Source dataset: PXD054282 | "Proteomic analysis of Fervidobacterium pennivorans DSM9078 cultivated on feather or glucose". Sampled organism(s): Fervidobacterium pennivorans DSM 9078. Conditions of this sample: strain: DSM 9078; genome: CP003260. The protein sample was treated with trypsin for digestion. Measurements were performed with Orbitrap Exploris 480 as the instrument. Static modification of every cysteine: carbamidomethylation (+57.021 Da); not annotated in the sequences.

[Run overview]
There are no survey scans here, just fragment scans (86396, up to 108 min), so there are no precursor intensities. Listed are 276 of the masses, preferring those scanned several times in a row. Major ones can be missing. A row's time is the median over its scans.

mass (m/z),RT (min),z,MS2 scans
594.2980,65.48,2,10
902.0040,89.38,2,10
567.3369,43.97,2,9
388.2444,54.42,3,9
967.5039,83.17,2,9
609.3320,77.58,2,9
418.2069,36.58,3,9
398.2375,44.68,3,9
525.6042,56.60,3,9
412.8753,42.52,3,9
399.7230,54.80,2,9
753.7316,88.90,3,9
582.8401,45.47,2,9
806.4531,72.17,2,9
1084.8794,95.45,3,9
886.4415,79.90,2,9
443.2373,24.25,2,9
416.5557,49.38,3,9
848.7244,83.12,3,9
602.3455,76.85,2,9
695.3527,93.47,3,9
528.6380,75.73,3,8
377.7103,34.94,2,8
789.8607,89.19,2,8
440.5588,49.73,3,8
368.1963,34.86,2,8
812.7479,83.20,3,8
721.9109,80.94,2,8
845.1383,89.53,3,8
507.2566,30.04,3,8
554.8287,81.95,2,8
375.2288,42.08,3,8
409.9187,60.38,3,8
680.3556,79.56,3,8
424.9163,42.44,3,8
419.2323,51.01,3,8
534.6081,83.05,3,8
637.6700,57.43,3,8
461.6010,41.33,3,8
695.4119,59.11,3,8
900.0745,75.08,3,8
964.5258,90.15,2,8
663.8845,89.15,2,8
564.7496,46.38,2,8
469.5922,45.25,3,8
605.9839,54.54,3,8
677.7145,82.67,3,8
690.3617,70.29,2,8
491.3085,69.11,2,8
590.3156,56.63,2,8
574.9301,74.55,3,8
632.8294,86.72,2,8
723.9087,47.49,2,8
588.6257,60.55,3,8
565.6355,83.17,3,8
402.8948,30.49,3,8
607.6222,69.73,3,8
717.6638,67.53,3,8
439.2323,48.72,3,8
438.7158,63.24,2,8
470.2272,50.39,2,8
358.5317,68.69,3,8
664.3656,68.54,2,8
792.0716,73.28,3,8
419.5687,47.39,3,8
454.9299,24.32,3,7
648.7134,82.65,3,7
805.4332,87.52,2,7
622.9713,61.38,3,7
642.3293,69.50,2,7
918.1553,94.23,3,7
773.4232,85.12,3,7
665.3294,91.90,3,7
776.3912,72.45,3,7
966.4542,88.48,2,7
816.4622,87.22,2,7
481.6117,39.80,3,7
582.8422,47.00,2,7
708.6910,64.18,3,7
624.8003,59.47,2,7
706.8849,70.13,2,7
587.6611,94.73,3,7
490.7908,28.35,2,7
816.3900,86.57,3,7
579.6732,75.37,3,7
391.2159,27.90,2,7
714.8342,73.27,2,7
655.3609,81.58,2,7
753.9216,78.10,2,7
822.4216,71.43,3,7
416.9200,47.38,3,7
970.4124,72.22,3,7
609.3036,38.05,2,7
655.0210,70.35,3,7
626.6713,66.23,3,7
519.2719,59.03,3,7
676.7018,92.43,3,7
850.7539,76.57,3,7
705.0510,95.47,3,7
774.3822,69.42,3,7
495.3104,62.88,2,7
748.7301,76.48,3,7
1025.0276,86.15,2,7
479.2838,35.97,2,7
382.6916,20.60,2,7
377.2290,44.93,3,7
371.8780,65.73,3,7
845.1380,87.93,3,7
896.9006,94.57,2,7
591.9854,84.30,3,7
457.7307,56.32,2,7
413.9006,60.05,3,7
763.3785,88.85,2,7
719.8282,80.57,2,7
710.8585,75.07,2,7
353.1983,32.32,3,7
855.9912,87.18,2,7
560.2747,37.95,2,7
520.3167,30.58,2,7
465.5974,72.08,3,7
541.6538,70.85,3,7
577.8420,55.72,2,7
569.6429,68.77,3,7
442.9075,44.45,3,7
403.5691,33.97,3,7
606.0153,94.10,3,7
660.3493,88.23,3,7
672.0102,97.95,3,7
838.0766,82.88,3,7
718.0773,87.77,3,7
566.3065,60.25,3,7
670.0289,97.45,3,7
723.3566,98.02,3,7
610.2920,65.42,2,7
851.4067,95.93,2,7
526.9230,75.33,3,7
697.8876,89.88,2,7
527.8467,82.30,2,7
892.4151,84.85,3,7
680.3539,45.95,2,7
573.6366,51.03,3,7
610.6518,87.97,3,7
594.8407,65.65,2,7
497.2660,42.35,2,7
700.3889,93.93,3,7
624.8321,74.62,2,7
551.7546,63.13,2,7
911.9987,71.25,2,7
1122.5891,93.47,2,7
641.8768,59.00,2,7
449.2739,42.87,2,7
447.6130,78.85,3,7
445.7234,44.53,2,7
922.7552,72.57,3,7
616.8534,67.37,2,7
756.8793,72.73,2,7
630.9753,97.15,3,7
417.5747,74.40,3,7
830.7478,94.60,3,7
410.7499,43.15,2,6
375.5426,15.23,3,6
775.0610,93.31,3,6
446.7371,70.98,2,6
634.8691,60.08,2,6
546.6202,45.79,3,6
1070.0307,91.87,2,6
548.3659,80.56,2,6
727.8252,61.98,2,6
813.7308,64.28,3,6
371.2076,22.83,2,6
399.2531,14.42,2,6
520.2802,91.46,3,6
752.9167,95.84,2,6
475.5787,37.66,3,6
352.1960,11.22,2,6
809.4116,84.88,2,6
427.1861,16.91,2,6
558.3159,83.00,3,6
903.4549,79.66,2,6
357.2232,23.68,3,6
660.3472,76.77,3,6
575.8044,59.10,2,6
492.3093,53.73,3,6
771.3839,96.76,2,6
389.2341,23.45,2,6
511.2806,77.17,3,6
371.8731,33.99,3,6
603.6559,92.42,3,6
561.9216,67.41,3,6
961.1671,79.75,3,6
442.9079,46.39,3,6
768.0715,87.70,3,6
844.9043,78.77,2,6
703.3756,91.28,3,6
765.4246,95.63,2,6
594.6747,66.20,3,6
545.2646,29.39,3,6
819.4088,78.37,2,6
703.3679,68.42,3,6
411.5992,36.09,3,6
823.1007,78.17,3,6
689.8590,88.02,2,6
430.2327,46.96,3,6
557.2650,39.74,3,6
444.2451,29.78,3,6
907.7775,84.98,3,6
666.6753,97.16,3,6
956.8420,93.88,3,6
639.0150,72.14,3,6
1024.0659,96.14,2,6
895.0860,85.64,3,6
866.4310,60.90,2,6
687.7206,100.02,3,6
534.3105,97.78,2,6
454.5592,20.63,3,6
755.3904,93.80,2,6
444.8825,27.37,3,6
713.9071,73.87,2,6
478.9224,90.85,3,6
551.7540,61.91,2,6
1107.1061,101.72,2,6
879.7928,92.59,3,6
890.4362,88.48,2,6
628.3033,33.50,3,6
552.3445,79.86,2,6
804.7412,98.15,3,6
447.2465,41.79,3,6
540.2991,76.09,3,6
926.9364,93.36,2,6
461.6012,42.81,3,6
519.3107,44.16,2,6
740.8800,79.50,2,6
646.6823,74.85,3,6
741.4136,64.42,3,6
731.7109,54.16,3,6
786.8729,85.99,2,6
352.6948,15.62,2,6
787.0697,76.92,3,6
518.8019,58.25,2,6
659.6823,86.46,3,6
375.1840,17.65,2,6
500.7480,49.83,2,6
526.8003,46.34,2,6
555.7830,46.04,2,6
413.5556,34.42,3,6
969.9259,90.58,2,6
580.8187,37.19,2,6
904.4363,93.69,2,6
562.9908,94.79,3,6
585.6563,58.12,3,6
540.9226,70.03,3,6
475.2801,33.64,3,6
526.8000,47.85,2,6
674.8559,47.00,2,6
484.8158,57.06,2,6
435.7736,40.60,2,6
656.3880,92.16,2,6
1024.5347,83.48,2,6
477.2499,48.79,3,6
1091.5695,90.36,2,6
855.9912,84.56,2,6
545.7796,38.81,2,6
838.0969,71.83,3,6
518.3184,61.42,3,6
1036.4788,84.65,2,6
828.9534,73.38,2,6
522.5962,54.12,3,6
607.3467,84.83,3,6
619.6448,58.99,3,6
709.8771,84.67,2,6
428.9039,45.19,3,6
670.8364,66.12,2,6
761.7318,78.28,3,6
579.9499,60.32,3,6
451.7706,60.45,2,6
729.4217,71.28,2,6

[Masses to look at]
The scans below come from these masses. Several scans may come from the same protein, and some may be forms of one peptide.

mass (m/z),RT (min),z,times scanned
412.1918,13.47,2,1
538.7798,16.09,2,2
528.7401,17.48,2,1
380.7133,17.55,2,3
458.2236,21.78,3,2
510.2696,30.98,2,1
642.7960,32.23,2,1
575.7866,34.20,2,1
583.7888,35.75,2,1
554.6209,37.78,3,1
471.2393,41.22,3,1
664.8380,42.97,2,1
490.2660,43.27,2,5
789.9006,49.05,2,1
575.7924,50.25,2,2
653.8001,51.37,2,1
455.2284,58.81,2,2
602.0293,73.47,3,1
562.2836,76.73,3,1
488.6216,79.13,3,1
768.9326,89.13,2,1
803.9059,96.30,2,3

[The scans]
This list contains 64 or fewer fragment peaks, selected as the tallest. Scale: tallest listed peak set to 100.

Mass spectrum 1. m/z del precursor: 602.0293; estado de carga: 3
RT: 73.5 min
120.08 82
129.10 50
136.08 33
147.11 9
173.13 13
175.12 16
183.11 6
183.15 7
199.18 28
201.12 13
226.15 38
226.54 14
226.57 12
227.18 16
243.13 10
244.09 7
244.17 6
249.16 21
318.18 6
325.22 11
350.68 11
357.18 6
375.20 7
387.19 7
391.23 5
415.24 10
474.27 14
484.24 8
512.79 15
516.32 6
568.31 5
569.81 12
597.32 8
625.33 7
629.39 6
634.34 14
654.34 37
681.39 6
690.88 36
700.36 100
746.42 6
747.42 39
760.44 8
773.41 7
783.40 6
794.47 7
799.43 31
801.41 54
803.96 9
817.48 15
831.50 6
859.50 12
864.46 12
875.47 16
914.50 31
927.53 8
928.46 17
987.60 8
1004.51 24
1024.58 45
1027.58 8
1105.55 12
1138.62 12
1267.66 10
Best candidate: ALREIYLKPFEIAIK (prob. 40%) or anything else (prob. 60%)
Fragment matches: 120.08 is Imm-F; 129.10 is y1-H2O+; 136.08 is Imm-Y; 147.11 is y1+; 746.42 is b6+; 817.48 is y7+; 831.50 is a7+; 859.50 is b7+; 987.60 is b8+
Probable co-eluting peptide: VTEDMLEVLR, charge 2, m/z 602.82; its peaks: 175.12 is y1+; 201.12 is b2+; 516.32 is y4+; 629.39 is y5+; 760.44 is y6+; 875.47 is y7+; 1004.51 is y8+; 1105.55 is y9+

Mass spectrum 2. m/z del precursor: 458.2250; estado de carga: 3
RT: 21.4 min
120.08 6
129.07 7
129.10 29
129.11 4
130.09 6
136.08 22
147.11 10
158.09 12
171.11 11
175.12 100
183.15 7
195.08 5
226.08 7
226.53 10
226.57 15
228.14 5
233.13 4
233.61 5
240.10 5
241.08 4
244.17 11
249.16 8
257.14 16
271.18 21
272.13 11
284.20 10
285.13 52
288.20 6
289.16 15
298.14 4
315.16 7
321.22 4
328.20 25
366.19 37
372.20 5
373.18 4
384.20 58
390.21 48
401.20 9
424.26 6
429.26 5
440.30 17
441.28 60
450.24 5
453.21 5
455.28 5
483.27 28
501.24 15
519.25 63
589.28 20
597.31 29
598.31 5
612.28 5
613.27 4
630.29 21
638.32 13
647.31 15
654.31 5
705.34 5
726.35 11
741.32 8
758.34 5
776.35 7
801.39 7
Best candidate: HFVVNEQETNR (prob. 99%)
Fragment matches: 120.08 is Imm-F; 129.11 is Imm-R; 158.09 is y1-NH3+; 175.12 is y1+; 233.13 is b4-H2O++; 257.14 is a2+; 272.13 is y2-NH3+; 285.13 is b2+; 289.16 is y2+; 315.16 is y5-H2O++; 366.19 is b3-H2O+; 372.20 is y3-H2O+; 373.18 is y3-NH3+; 384.20 is b3+; 390.21 is y3+; 455.28 is a4+; 483.27 is b4+; 501.24 is y4-H2O+; 519.25 is y4+; 597.31 is b5+; 630.29 is y5-NH3+; 647.31 is y5+; 758.34 is y6-H2O+; 776.35 is y6+

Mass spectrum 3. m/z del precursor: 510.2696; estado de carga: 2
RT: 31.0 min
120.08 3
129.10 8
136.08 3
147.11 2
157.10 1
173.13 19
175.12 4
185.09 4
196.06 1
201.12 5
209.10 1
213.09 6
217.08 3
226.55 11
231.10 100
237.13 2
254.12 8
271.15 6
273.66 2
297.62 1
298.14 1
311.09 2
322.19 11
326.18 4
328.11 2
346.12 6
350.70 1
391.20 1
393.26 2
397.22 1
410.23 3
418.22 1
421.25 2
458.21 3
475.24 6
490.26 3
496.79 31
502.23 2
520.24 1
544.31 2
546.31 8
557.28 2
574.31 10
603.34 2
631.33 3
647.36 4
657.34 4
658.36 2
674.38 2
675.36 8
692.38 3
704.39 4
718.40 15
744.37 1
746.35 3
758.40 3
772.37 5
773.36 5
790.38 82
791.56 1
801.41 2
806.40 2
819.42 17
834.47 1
Best candidate: TVDTIVSER (prob. 85%) or anything else (prob. 15%)
Fragment matches: 173.13 is a2+; 175.12 is y1+; 201.12 is b2+; 298.14 is b3-H2O+; 391.20 is y3+; 490.26 is y4+; 603.34 is y5+; 704.39 is y6+; 801.41 is y7-H2O+; 819.42 is y7+

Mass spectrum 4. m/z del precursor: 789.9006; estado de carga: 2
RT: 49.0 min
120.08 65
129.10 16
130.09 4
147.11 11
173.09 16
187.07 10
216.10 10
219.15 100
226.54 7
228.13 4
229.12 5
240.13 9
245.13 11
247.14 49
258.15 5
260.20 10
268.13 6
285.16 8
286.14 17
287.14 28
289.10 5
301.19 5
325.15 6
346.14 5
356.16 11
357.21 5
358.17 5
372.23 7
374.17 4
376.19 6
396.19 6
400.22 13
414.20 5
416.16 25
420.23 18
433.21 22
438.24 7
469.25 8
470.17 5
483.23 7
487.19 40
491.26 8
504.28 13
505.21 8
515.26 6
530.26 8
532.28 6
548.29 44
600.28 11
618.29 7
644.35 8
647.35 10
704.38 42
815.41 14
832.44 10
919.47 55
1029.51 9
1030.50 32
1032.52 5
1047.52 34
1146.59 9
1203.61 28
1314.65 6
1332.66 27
Best candidate: FVEGVQSQGVGACLK (prob. 99%)
Fragment matches: 120.08 is Imm-F; 129.10 is y1-H2O+; 130.09 is y1-NH3+; 147.11 is y1+; 187.07 is internal-EG; 216.10 is internal-QS; 219.15 is a2+; 228.13 is internal-VQ; 229.12 is internal-VE; 247.14 is b2+; 260.20 is y2+; 268.13 is internal-VEG-H2O; 285.16 is internal-GVQ; 286.14 is internal-VEG; 289.10 is internal-GAC; 376.19 is b3+; 414.20 is internal-EGVQ; 420.23 is y3+; 433.21 is b4+; 491.26 is y4+; 504.28 is a5+; 515.26 is y10-H2O++; 532.28 is b5+; 548.29 is y5+; 647.35 is y6+; 704.38 is y7+; 815.41 is y8-NH3+; 832.44 is y8+; 919.47 is y9+; 1029.51 is y10-H2O+; 1030.50 is y10-NH3+; 1047.52 is y10+; 1146.59 is y11+; 1203.61 is y12+; 1314.65 is y13-H2O+; 1332.66 is y13+

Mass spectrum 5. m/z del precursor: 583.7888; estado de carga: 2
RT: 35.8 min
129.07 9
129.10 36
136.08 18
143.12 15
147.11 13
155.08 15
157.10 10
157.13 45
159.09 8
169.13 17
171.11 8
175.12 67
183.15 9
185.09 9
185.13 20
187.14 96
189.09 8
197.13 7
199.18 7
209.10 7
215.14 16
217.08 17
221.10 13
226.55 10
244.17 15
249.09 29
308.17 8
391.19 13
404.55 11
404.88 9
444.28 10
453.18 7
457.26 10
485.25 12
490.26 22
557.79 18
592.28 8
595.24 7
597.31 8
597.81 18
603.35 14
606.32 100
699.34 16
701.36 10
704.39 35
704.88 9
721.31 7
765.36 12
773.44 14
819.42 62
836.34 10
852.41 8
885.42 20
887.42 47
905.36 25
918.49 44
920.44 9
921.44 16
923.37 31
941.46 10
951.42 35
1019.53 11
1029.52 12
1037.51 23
Relative to scan 3, the neutral mass is about 147.04 Da heavier. Shared peaks include scan 3's y1+, y3+, y4+, y5+, y6+ and y7+.
Best candidate: M(+15.99)TVDTIVSER (prob. 99%)
Fragment matches: 175.12 is y1+; 185.09 is b2-CH4SO+; 221.10 is a2+; 249.09 is b2+; 391.19 is y3+; 490.26 is y4+; 603.35 is y5+; 704.39 is y6+; 819.42 is y7+; 918.49 is y8+; 1019.53 is y9+

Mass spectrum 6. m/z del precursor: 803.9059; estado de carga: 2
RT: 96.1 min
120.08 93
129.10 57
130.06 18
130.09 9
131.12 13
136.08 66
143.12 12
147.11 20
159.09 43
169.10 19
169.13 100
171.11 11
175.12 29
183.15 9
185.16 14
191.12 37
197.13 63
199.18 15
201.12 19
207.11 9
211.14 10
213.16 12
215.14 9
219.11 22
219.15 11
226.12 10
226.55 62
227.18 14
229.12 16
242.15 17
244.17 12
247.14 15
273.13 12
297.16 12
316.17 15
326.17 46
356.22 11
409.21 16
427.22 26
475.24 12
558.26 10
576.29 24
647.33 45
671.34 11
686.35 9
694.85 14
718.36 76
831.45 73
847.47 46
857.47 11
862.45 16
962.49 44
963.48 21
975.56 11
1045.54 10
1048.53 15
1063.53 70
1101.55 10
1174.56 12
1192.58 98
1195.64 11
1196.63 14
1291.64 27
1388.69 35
Best candidate: AFPVETMLAATWNR (prob. 99%)
Fragment matches: 120.08 is Imm-F; 159.09 is Imm-W; 169.13 is internal-PV-CO; 175.12 is y1+; 191.12 is a2+; 197.13 is internal-PV; 201.12 is internal-VE-CO; 219.11 is b2+; 229.12 is internal-VE; 316.17 is b3+; 326.17 is internal-PVE; 427.22 is internal-PVET; 475.24 is y3+; 558.26 is internal-PVETM; 576.29 is y4+; 647.33 is y5+; 671.34 is internal-PVETML; 686.35 is y12-NH3++; 694.85 is y12++; 718.36 is y6+; 831.45 is y7+; 962.49 is y8+; 1063.53 is y9+; 1174.56 is y10-H2O+; 1192.58 is y10+; 1291.64 is y11+; 1388.69 is y12+

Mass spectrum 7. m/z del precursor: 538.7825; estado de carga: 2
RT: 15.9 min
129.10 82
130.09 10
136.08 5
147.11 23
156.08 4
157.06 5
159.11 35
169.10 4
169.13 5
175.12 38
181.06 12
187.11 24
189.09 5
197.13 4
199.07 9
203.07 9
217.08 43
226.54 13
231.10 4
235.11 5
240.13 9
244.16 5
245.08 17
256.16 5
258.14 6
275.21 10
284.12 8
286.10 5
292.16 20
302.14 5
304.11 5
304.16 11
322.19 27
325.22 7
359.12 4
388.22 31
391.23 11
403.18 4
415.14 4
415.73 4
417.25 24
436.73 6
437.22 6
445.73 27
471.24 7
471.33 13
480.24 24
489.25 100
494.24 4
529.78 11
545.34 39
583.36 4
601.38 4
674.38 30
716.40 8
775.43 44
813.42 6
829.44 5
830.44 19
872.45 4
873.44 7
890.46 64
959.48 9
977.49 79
Best candidate: VSDTEKLER (prob. 99%)
Fragment matches: 159.11 is a2+; 169.10 is b2-H2O+; 175.12 is y1+; 187.11 is b2+; 189.09 is internal-DT-CO; 199.07 is internal-DT-H2O; 203.07 is internal-SD; 217.08 is internal-DT; 231.10 is internal-TE; 240.13 is internal-EK-H2O; 258.14 is internal-EK; 284.12 is b3-H2O+; 286.10 is internal-SDT-H2O; 302.14 is b3+; 304.11 is internal-SDT; 304.16 is y2+; 388.22 is y6++; 403.18 is b4+; 417.25 is y3+; 436.73 is y7-H2O++; 437.22 is y7-H2O++ isotope; 445.73 is y7++; 480.24 is y8-H2O++; 489.25 is y8++; 529.78 is parent-H2O++; 545.34 is y4+; 674.38 is y5+; 775.43 is y6+; 872.45 is y7-H2O+; 873.44 is y7-NH3+; 890.46 is y7+; 959.48 is y8-H2O+; 977.49 is y8+

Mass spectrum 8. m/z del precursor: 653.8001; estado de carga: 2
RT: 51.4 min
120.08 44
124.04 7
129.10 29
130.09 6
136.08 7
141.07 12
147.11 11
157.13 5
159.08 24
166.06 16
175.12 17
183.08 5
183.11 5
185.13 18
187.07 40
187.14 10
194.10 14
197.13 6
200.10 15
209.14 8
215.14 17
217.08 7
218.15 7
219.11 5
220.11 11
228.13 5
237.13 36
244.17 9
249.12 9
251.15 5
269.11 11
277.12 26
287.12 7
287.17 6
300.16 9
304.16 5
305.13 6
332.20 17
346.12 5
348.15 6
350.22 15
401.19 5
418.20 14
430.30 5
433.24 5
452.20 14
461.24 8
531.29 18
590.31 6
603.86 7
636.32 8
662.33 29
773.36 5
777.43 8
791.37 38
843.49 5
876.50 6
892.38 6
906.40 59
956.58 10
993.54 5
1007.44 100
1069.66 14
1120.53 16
Best candidate: GEITDEMLNER (prob. 99%)
Fragment matches: 159.08 is a2+; 175.12 is y1+; 187.07 is b2+; 187.14 is internal-IT-CO; 197.13 is internal-IT-H2O; 215.14 is internal-IT; 217.08 is internal-TD; 228.13 is internal-LN; 300.16 is b3+; 304.16 is y2+; 346.12 is internal-TDE; 418.20 is y3+; 531.29 is y4+; 662.33 is y5+; 773.36 is y6-H2O+; 791.37 is y6+; 906.40 is y7+; 1007.44 is y8+; 1120.53 is y9+

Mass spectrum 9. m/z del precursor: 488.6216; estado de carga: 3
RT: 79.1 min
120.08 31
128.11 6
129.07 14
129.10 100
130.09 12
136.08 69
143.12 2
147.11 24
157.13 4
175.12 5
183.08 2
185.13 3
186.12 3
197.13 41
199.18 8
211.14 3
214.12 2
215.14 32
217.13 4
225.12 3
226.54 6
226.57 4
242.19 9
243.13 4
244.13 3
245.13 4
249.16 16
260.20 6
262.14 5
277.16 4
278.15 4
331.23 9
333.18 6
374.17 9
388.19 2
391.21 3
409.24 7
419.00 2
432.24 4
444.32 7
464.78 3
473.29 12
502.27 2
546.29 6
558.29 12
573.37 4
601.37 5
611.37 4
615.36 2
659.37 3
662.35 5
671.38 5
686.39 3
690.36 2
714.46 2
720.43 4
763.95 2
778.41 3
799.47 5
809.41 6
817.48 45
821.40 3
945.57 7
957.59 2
Best candidate: EIYLKPFEIAIK (prob. 99%)
Fragment matches: 120.08 is Imm-F; 129.10 is y1-H2O+; 130.09 is y1-NH3+; 136.08 is Imm-Y; 147.11 is y1+; 157.13 is internal-IA-CO; 185.13 is internal-IA; 215.14 is a2+; 217.13 is internal-PF-CO; 225.12 is b2-H2O+; 242.19 is y2-H2O+; 243.13 is b2+; 245.13 is internal-PF; 249.16 is internal-IY-CO; 260.20 is y2+; 277.16 is internal-IY; 331.23 is y3+; 374.17 is internal-PFE; 388.19 is b3-H2O+; 409.24 is y7++; 444.32 is y4+; 464.78 is y8-NH3++; 473.29 is y8++; 558.29 is internal-PFEIA; 573.37 is y5+; 611.37 is y10++; 659.37 is b11++; 671.38 is internal-PFEIAI; 720.43 is y6+; 799.47 is y7-H2O+; 817.48 is y7+; 945.57 is y8+

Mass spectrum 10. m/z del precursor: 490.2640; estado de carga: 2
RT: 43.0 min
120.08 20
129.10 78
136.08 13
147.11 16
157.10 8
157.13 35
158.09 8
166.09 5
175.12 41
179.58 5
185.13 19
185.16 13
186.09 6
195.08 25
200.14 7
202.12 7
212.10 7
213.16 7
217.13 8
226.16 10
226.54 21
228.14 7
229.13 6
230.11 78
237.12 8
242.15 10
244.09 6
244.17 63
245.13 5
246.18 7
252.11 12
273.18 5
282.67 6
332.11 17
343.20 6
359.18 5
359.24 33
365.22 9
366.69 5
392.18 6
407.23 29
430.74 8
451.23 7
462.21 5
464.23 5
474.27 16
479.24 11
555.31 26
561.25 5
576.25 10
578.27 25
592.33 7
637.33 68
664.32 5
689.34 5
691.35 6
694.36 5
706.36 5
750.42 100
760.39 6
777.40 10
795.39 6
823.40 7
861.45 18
Best candidate: TQIYDIAR (prob. 99%)
Fragment matches: 136.08 is Imm-Y; 158.09 is y1-NH3+; 175.12 is y1+; 202.12 is a2+; 212.10 is b2-H2O+; 229.13 is y2-NH3+; 230.11 is b2+; 343.20 is b3+; 359.24 is y3+; 392.18 is internal-IYD; 430.74 is y7-H2O++; 474.27 is y4+; 637.33 is y5+; 750.42 is y6+; 861.45 is y7-NH3+

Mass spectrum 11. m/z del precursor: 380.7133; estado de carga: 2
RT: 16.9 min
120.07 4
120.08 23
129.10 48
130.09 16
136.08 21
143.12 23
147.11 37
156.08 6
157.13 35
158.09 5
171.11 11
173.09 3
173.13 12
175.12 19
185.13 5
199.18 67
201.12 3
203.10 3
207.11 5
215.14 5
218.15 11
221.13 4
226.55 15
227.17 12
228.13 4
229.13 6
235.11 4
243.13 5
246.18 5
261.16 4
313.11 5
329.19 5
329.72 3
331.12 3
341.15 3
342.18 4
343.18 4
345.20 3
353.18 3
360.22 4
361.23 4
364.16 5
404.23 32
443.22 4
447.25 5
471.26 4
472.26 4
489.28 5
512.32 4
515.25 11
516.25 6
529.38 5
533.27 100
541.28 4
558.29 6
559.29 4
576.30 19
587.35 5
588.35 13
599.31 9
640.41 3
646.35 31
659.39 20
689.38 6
Best candidate: ALENSVK (prob. 99%)
Fragment matches: 129.10 is y1-H2O+; 130.09 is y1-NH3+; 147.11 is y1+; 157.13 is a2+; 185.13 is b2+; 246.18 is y2+; 345.20 is y6++; 447.25 is y4+; 558.29 is y5-H2O+; 576.30 is y5+; 689.38 is y6+

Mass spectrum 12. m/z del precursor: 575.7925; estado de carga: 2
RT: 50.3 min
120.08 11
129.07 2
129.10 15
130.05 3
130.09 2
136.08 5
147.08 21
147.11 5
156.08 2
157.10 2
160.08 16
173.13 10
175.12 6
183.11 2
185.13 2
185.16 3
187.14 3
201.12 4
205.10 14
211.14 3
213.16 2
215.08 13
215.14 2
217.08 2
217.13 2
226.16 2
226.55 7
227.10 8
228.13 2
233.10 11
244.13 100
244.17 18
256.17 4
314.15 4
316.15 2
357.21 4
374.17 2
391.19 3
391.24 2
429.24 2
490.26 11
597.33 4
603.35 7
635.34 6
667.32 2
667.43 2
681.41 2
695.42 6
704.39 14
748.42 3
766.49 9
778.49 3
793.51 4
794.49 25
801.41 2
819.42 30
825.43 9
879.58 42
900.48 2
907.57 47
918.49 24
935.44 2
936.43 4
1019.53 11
Relative to scan 5, the neutral mass is about 15.99 Da lighter. Shared peaks include that scan's y1+, y3+, y4+, y5+, y6+, y7+, y8+ and y9+. Shifted by that mass: scan 5's b2+ to 233.10.
Best candidate: MTVDTIVSER (prob. 99%)
Fragment matches: 175.12 is y1+; 205.10 is a2+; 215.08 is b2-H2O+; 233.10 is b2+; 314.15 is b3-H2O+; 316.15 is internal-TVD; 374.17 is y3-NH3+; 391.19 is y3+; 490.26 is y4+; 603.35 is y5+; 704.39 is y6+; 801.41 is y7-H2O+; 819.42 is y7+; 900.48 is y8-H2O+; 918.49 is y8+; 1019.53 is y9+

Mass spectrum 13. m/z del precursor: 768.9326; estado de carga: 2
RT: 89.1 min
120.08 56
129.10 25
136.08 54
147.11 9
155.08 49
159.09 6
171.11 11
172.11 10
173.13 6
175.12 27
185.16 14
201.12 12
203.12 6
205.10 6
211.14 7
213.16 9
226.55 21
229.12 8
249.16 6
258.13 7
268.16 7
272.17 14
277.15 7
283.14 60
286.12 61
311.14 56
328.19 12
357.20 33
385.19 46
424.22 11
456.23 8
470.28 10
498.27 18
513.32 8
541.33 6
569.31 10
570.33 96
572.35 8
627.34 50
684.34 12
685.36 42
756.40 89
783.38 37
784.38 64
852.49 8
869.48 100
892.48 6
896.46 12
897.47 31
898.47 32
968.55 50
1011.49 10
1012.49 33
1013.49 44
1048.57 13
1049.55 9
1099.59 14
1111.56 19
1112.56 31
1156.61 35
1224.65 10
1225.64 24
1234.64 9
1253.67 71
Best candidate: LGIPGMVLADGPAGLR (prob. 99%)
Fragment matches: 171.11 is b2+; 175.12 is y1+; 268.16 is internal-GIP; 286.12 is internal-PGM; 385.19 is internal-PGMV; 498.27 is internal-PGMVL; 513.32 is y5+; 569.31 is b6+; 570.33 is y6+; 627.34 is y13++; 685.36 is y7+; 756.40 is y8+; 869.48 is y9+; 968.55 is y10+; 1099.59 is y11+; 1156.61 is y12+; 1253.67 is y13+
Probable co-eluting peptide: FYLVDLPGYGYAR, charge 2, m/z 767.39; its peaks: 311.14 is b2+; 424.22 is b3+; 783.38 is y7+; 896.46 is y8+; 1011.49 is y9+

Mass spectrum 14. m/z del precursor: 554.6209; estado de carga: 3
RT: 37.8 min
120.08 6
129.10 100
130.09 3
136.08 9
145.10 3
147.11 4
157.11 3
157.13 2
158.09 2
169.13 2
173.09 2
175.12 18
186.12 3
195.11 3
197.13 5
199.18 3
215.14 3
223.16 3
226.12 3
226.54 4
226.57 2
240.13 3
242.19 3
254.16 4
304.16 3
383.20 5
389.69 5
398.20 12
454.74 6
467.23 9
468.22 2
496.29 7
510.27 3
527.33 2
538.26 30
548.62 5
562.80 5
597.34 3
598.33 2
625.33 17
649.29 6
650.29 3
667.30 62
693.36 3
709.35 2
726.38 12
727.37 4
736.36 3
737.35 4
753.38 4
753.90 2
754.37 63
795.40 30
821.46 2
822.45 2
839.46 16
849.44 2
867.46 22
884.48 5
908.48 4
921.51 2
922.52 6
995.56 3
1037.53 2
Best candidate: RPEIEEIKEAYER (prob. 99%)
Fragment matches: 136.08 is Imm-Y; 157.11 is y1-H2O+; 158.09 is y1-NH3+; 175.12 is y1+; 240.13 is b4-NH3++; 242.19 is internal-IK; 254.16 is b2+; 304.16 is y2+; 383.20 is b3+; 389.69 is y6-NH3++; 398.20 is y6++; 454.74 is y7++; 467.23 is y3+; 496.29 is b4+; 538.26 is y4+; 548.62 is parent-H2O+++; 562.80 is b9++; 597.34 is a5+; 625.33 is b5+; 649.29 is y5-H2O+; 667.30 is y5+; 726.38 is a6+; 736.36 is b6-H2O+; 753.38 is y12++; 754.37 is b6+; 795.40 is y6+; 839.46 is a7+; 867.46 is b7+; 908.48 is y7+; 995.56 is b8+; 1037.53 is y8+

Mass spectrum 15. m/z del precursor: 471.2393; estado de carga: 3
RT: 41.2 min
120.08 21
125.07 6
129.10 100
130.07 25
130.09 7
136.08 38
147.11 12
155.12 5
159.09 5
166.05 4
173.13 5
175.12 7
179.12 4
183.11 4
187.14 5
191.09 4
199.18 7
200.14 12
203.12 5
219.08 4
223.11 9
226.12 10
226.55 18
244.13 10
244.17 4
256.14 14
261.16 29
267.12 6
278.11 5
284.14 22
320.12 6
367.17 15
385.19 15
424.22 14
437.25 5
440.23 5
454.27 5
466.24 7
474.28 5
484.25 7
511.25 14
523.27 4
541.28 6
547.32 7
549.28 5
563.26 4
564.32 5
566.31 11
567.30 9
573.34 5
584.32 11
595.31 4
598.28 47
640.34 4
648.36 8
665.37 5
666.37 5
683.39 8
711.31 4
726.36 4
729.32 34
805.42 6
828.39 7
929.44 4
Best candidate: AKPWTVMSSYNK (prob. 99%)
Fragment matches: 129.10 is y1-H2O+; 130.09 is y1-NH3+; 136.08 is Imm-Y; 147.11 is y1+; 159.09 is Imm-W; 183.11 is b2-NH3+; 191.09 is internal-MS-CO; 200.14 is b2+; 219.08 is internal-MS; 244.13 is y2-NH3+; 256.14 is internal-PW-CO; 261.16 is y2+; 278.11 is internal-YN; 284.14 is internal-PW; 367.17 is internal-PWT-H2O; 385.19 is internal-PWT; 424.22 is y3+; 466.24 is b4-NH3+; 484.25 is internal-PWTV; 511.25 is y4+; 566.31 is b5-H2O+; 584.32 is b5+; 598.28 is y5+; 665.37 is b6-H2O+; 666.37 is b6-NH3+; 683.39 is b6+; 711.31 is y6-H2O+; 729.32 is y6+; 828.39 is y7+; 929.44 is y8+

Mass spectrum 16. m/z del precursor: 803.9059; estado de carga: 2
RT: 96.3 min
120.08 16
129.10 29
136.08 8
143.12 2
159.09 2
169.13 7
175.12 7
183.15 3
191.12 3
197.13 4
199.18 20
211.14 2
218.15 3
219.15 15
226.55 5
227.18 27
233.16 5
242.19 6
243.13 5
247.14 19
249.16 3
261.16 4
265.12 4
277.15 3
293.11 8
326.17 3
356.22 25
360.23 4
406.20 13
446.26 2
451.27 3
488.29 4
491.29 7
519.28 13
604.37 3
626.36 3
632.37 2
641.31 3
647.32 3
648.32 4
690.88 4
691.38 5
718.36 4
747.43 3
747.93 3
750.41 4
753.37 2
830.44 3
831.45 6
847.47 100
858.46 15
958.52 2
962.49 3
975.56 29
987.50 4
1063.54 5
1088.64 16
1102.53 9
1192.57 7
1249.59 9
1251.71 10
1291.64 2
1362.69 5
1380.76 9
The same precursor as scan 6 and at about the same time. Recurring here: scan 6's y1+, y5+, y6+, y7+, y8+, y9+, y10+ and y11+.
Best candidate: AFPVETMLAATWNR (prob. 90%)
Fragment matches: 120.08 is Imm-F; 159.09 is Imm-W; 175.12 is y1+; 191.12 is a2+; 647.32 is y5+; 718.36 is y6+; 831.45 is y7+; 962.49 is y8+; 1063.54 is y9+; 1192.57 is y10+; 1291.64 is y11+

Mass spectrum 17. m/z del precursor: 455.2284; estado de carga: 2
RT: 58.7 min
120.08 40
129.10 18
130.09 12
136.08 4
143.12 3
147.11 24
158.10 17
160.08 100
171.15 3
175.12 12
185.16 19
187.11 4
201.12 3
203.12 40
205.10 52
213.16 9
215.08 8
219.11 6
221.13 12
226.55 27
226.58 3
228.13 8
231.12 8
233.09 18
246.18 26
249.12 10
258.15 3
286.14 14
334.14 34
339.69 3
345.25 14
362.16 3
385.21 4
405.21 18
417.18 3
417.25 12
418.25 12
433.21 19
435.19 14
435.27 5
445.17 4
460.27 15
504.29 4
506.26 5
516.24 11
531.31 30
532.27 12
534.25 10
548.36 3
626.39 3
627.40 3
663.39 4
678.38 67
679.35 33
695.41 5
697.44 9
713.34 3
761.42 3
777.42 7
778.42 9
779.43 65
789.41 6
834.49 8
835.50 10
Best candidate: MVFDIER (prob. 95%)
Fragment matches: 120.08 is Imm-F; 175.12 is y1+; 203.12 is a2+; 231.12 is b2+; 417.25 is y3+; 532.27 is y4+; 679.35 is y5+; 778.42 is y6+
Probable co-eluting peptide: MTFADVVK, charge 2, m/z 455.74; its peaks: 147.11 is y1+; 233.09 is b2+; 246.18 is y2+; 345.25 is y3+; 460.27 is y4+; 531.31 is y5+; 678.38 is y6+; 779.43 is y7+

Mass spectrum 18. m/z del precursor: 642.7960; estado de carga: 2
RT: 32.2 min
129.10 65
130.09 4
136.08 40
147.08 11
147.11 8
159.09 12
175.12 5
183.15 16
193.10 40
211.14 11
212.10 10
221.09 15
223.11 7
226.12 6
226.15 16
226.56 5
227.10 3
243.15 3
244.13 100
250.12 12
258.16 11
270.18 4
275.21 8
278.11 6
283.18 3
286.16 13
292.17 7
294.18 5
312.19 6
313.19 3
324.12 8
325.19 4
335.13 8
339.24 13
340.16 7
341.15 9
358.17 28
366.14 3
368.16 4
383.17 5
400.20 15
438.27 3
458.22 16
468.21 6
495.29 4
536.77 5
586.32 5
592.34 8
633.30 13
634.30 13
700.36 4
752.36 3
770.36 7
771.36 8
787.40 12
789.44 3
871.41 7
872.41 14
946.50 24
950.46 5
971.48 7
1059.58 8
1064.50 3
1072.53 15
Best candidate: GYNYSNKPNLD (prob. 95%)
Fragment matches: 136.08 is Imm-Y; 193.10 is a2+; 221.09 is b2+; 325.19 is internal-PNL; 335.13 is b3+; 458.22 is y4+; 586.32 is y5+; 700.36 is y6+; 770.36 is y7-NH3+; 787.40 is y7+; 950.46 is y8+; 1064.50 is y9+

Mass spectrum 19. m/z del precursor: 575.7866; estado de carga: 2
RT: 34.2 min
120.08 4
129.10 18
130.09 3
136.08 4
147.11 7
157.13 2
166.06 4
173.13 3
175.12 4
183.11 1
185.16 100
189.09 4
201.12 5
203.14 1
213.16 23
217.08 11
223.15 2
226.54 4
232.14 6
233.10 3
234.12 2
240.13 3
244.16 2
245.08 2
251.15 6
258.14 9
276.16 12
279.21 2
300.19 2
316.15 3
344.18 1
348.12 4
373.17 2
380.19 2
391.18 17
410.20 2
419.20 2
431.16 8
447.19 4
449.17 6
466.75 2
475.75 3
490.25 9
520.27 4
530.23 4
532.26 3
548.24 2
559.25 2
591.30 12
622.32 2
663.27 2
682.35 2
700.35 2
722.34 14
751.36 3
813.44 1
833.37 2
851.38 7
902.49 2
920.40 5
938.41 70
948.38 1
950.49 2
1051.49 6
Best candidate: VISEMTVDEK (prob. 99%)
Fragment matches: 129.10 is y1-H2O+; 130.09 is y1-NH3+; 147.11 is y1+; 173.13 is internal-IS-CO; 183.11 is internal-IS-H2O; 185.16 is a2+; 189.09 is internal-SE-CO; 201.12 is internal-IS; 213.16 is b2+; 217.08 is internal-SE; 233.10 is internal-MT; 245.08 is internal-DE; 258.14 is y2-H2O+; 276.16 is y2+; 300.19 is b3+; 316.15 is internal-TVD; 348.12 is internal-SEM; 373.17 is y3-H2O+; 391.18 is y3+; 447.19 is internal-MTVD; 449.17 is internal-SEMT; 490.25 is y4+; 591.30 is y5+; 722.34 is y6+; 833.37 is y7-H2O+; 851.38 is y7+; 920.40 is y8-H2O+; 938.41 is y8+; 1051.49 is y9+

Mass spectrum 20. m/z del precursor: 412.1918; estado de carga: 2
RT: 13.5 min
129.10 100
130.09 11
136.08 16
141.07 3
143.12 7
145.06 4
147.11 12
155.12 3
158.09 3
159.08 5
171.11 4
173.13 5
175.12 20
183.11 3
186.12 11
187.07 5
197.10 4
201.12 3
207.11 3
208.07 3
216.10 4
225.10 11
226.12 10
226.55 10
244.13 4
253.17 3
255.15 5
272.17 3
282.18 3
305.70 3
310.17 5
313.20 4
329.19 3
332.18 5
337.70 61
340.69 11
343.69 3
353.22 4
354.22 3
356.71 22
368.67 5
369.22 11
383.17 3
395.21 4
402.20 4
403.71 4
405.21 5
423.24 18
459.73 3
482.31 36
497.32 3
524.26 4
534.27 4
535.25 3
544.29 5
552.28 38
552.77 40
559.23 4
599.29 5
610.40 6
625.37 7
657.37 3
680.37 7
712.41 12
Best candidate: SHASMYK (prob. 90%)
Fragment matches: 129.10 is y1-H2O+; 130.09 is y1-NH3+; 136.08 is Imm-Y; 147.11 is y1+; 197.10 is a2+; 225.10 is b2+; 310.17 is y2+; 368.67 is y6++; 383.17 is b4+; 599.29 is y5+
Probable co-eluting peptide: SGKEFTR, charge 2, m/z 412.72; its peaks: 145.06 is b2+; 175.12 is y1+; 402.20 is b4+; 423.24 is y3+; 552.28 is y4+; 680.37 is y5+

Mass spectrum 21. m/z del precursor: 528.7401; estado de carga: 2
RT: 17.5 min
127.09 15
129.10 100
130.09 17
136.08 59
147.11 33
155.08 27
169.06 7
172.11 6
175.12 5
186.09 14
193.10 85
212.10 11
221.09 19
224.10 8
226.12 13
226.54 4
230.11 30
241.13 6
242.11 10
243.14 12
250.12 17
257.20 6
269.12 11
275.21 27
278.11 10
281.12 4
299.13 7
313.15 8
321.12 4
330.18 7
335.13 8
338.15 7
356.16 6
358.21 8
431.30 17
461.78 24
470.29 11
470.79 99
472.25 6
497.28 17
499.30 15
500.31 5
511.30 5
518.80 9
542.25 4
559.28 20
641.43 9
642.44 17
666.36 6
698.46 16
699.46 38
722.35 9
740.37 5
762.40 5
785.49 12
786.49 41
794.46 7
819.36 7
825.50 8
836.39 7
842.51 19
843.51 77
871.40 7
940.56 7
Compared with scan 18, the neutral mass is about 228.11 Da lighter. Shared peaks include scan 18's b2+ and b3+. Moved by the same mass: that scan's y4+ to 230.11 (y2+ here), y5+ to 358.21 (y3+ here), y7+ to 559.28 (y5+ here), y8+ to 722.35 (y6+ here), y9+ to 836.39 (y7+ here).
Best candidate: GYNYSNKPN (prob. 90%)
Fragment matches: 136.08 is Imm-Y; 193.10 is a2+; 212.10 is y2-H2O+; 221.09 is b2+; 230.11 is y2+; 330.18 is internal-SNK; 335.13 is b3+; 358.21 is y3+; 542.25 is y5-NH3+; 559.28 is y5+; 722.35 is y6+; 819.36 is y7-NH3+; 836.39 is y7+

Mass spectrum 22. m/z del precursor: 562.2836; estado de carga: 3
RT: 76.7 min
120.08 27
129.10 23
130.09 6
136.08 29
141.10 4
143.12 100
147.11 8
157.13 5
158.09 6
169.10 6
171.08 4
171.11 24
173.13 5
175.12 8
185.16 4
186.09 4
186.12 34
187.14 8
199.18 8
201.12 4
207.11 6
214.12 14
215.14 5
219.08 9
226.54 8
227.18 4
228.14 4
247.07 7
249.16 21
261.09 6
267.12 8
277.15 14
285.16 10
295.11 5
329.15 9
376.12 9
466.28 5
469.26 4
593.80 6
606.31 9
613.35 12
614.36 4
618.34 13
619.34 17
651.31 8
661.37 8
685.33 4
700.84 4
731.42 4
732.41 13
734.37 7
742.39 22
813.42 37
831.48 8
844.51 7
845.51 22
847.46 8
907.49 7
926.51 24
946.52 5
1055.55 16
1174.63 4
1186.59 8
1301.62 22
Best candidate: GLNVDMELAEFYRK (prob. 99%)
Fragment matches: 120.08 is Imm-F; 129.10 is y1-H2O+; 130.09 is y1-NH3+; 136.08 is Imm-Y; 143.12 is a2+; 147.11 is y1+; 171.11 is b2+; 186.12 is internal-NV-CO; 214.12 is internal-NV; 219.08 is internal-DM-CO; 228.14 is internal-LN; 247.07 is internal-DM; 261.09 is internal-ME; 285.16 is b3+; 329.15 is internal-NVD; 376.12 is internal-DME; 466.28 is y3+; 593.80 is y9++; 613.35 is y4+; 651.31 is y10++; 700.84 is y11++; 742.39 is y5+; 813.42 is y6+; 926.51 is y7+; 1055.55 is y8+; 1186.59 is y9+; 1301.62 is y10+

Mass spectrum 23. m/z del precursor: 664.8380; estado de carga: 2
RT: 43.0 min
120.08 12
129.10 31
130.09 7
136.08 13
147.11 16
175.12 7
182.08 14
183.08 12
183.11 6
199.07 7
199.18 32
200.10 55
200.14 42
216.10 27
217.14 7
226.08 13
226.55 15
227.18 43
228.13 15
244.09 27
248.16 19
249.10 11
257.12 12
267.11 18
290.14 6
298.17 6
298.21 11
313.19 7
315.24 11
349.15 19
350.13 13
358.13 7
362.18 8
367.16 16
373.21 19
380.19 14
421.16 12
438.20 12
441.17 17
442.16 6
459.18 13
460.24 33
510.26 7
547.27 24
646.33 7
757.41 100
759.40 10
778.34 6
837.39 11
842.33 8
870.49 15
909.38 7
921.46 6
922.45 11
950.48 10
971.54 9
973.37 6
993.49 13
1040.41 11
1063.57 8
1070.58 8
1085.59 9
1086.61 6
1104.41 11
Best candidate: NENTLPLSPDTK (prob. 99%)
Fragment matches: 129.10 is y1-H2O+; 130.09 is y1-NH3+; 147.11 is y1+; 216.10 is a2+; 226.08 is b2-H2O+; 244.09 is b2+; 248.16 is y2+; 298.17 is internal-PLS; 358.13 is b3+; 441.17 is b4-H2O+; 442.16 is b4-NH3+; 459.18 is b4+; 460.24 is y4+; 547.27 is y5+; 757.41 is y7+; 870.49 is y8+; 971.54 is y9+; 1085.59 is y10+

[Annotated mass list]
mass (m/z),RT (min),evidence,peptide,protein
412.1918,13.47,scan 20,SHASMYK,Transcriptional regulator (H9UB71)
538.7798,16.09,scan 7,VSDTEKLER,Transcriptional regulator (H9UB71)
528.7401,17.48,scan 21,GYNYSNKPN,Beta-glucosidase-like glycosyl hydrolase (H9UAN7)
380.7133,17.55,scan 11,ALENSVK,Transcriptional regulator (H9UB71)
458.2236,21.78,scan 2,HFVVNEQETNR,Beta-glucosidase-like glycosyl hydrolase (H9UAN7)
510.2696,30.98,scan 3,TVDTIVSER,Beta-glucosidase-like glycosyl hydrolase (H9UAN7)
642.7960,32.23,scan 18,GYNYSNKPNLD,Beta-glucosidase-like glycosyl hydrolase (H9UAN7)
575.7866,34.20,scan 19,VISEMTVDEK,Beta-glucosidase-like glycosyl hydrolase (H9UAN7)
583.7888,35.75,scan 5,M(+15.99)TVDTIVSER,Beta-glucosidase-like glycosyl hydrolase (H9UAN7)
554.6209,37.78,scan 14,RPEIEEIKEAYER,Beta-glucosidase-like glycosyl hydrolase (H9UAN7)
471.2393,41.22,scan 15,AKPWTVMSSYNK,Beta-glucosidase-like glycosyl hydrolase (H9UAN7)
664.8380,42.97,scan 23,NENTLPLSPDTK,Beta-glucosidase-like glycosyl hydrolase (H9UAN7)
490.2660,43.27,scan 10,TQIYDIAR,Transcriptional regulator (H9UB71)
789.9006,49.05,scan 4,FVEGVQSQGVGACLK,Beta-glucosidase-like glycosyl hydrolase (H9UAN7)
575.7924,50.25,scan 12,MTVDTIVSER,Beta-glucosidase-like glycosyl hydrolase (H9UAN7)
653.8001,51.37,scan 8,GEITDEMLNER,Beta-glucosidase-like glycosyl hydrolase (H9UAN7)
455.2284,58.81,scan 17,MVFDIER,Beta-glucosidase-like glycosyl hydrolase (H9UAN7)
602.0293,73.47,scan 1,ALREIYLKPFEIAIK (only a guess),"Beta-glucosidase-like glycosyl hydrolase (H9UAN7), if the peptide is right"
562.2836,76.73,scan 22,GLNVDMELAEFYRK,Beta-glucosidase-like glycosyl hydrolase (H9UAN7)
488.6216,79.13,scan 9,EIYLKPFEIAIK,Beta-glucosidase-like glycosyl hydrolase (H9UAN7)
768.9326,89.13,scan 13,LGIPGMVLADGPAGLR,Beta-glucosidase-like glycosyl hydrolase (H9UAN7)
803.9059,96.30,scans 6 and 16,AFPVETMLAATWNR,Beta-glucosidase-like glycosyl hydrolase (H9UAN7)

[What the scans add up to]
- Scans 2, 3, 4, 5, 6, 8, 9, 12, 13, 14, 15, 16, 17, 18, 19, 21, 22 and 23: 16 peptides of Beta-glucosidase-like glycosyl hydrolase (Ferpe_0440, H9UAN7). These scans cover residues 1-17, 50-65, 81-94, 150-185, 189-200, 202-213, 274-297, 313-323, 342-353 and 390-403 of its 714 residues. Scan 1 may belong here too.
- Scans 7, 10, 11 and 20: 4 peptides of Transcriptional regulator (Ferpe_0635, H9UB71). These scans cover residues 234-241, 305-311, 338-344 and 388-396 of its 413 residues.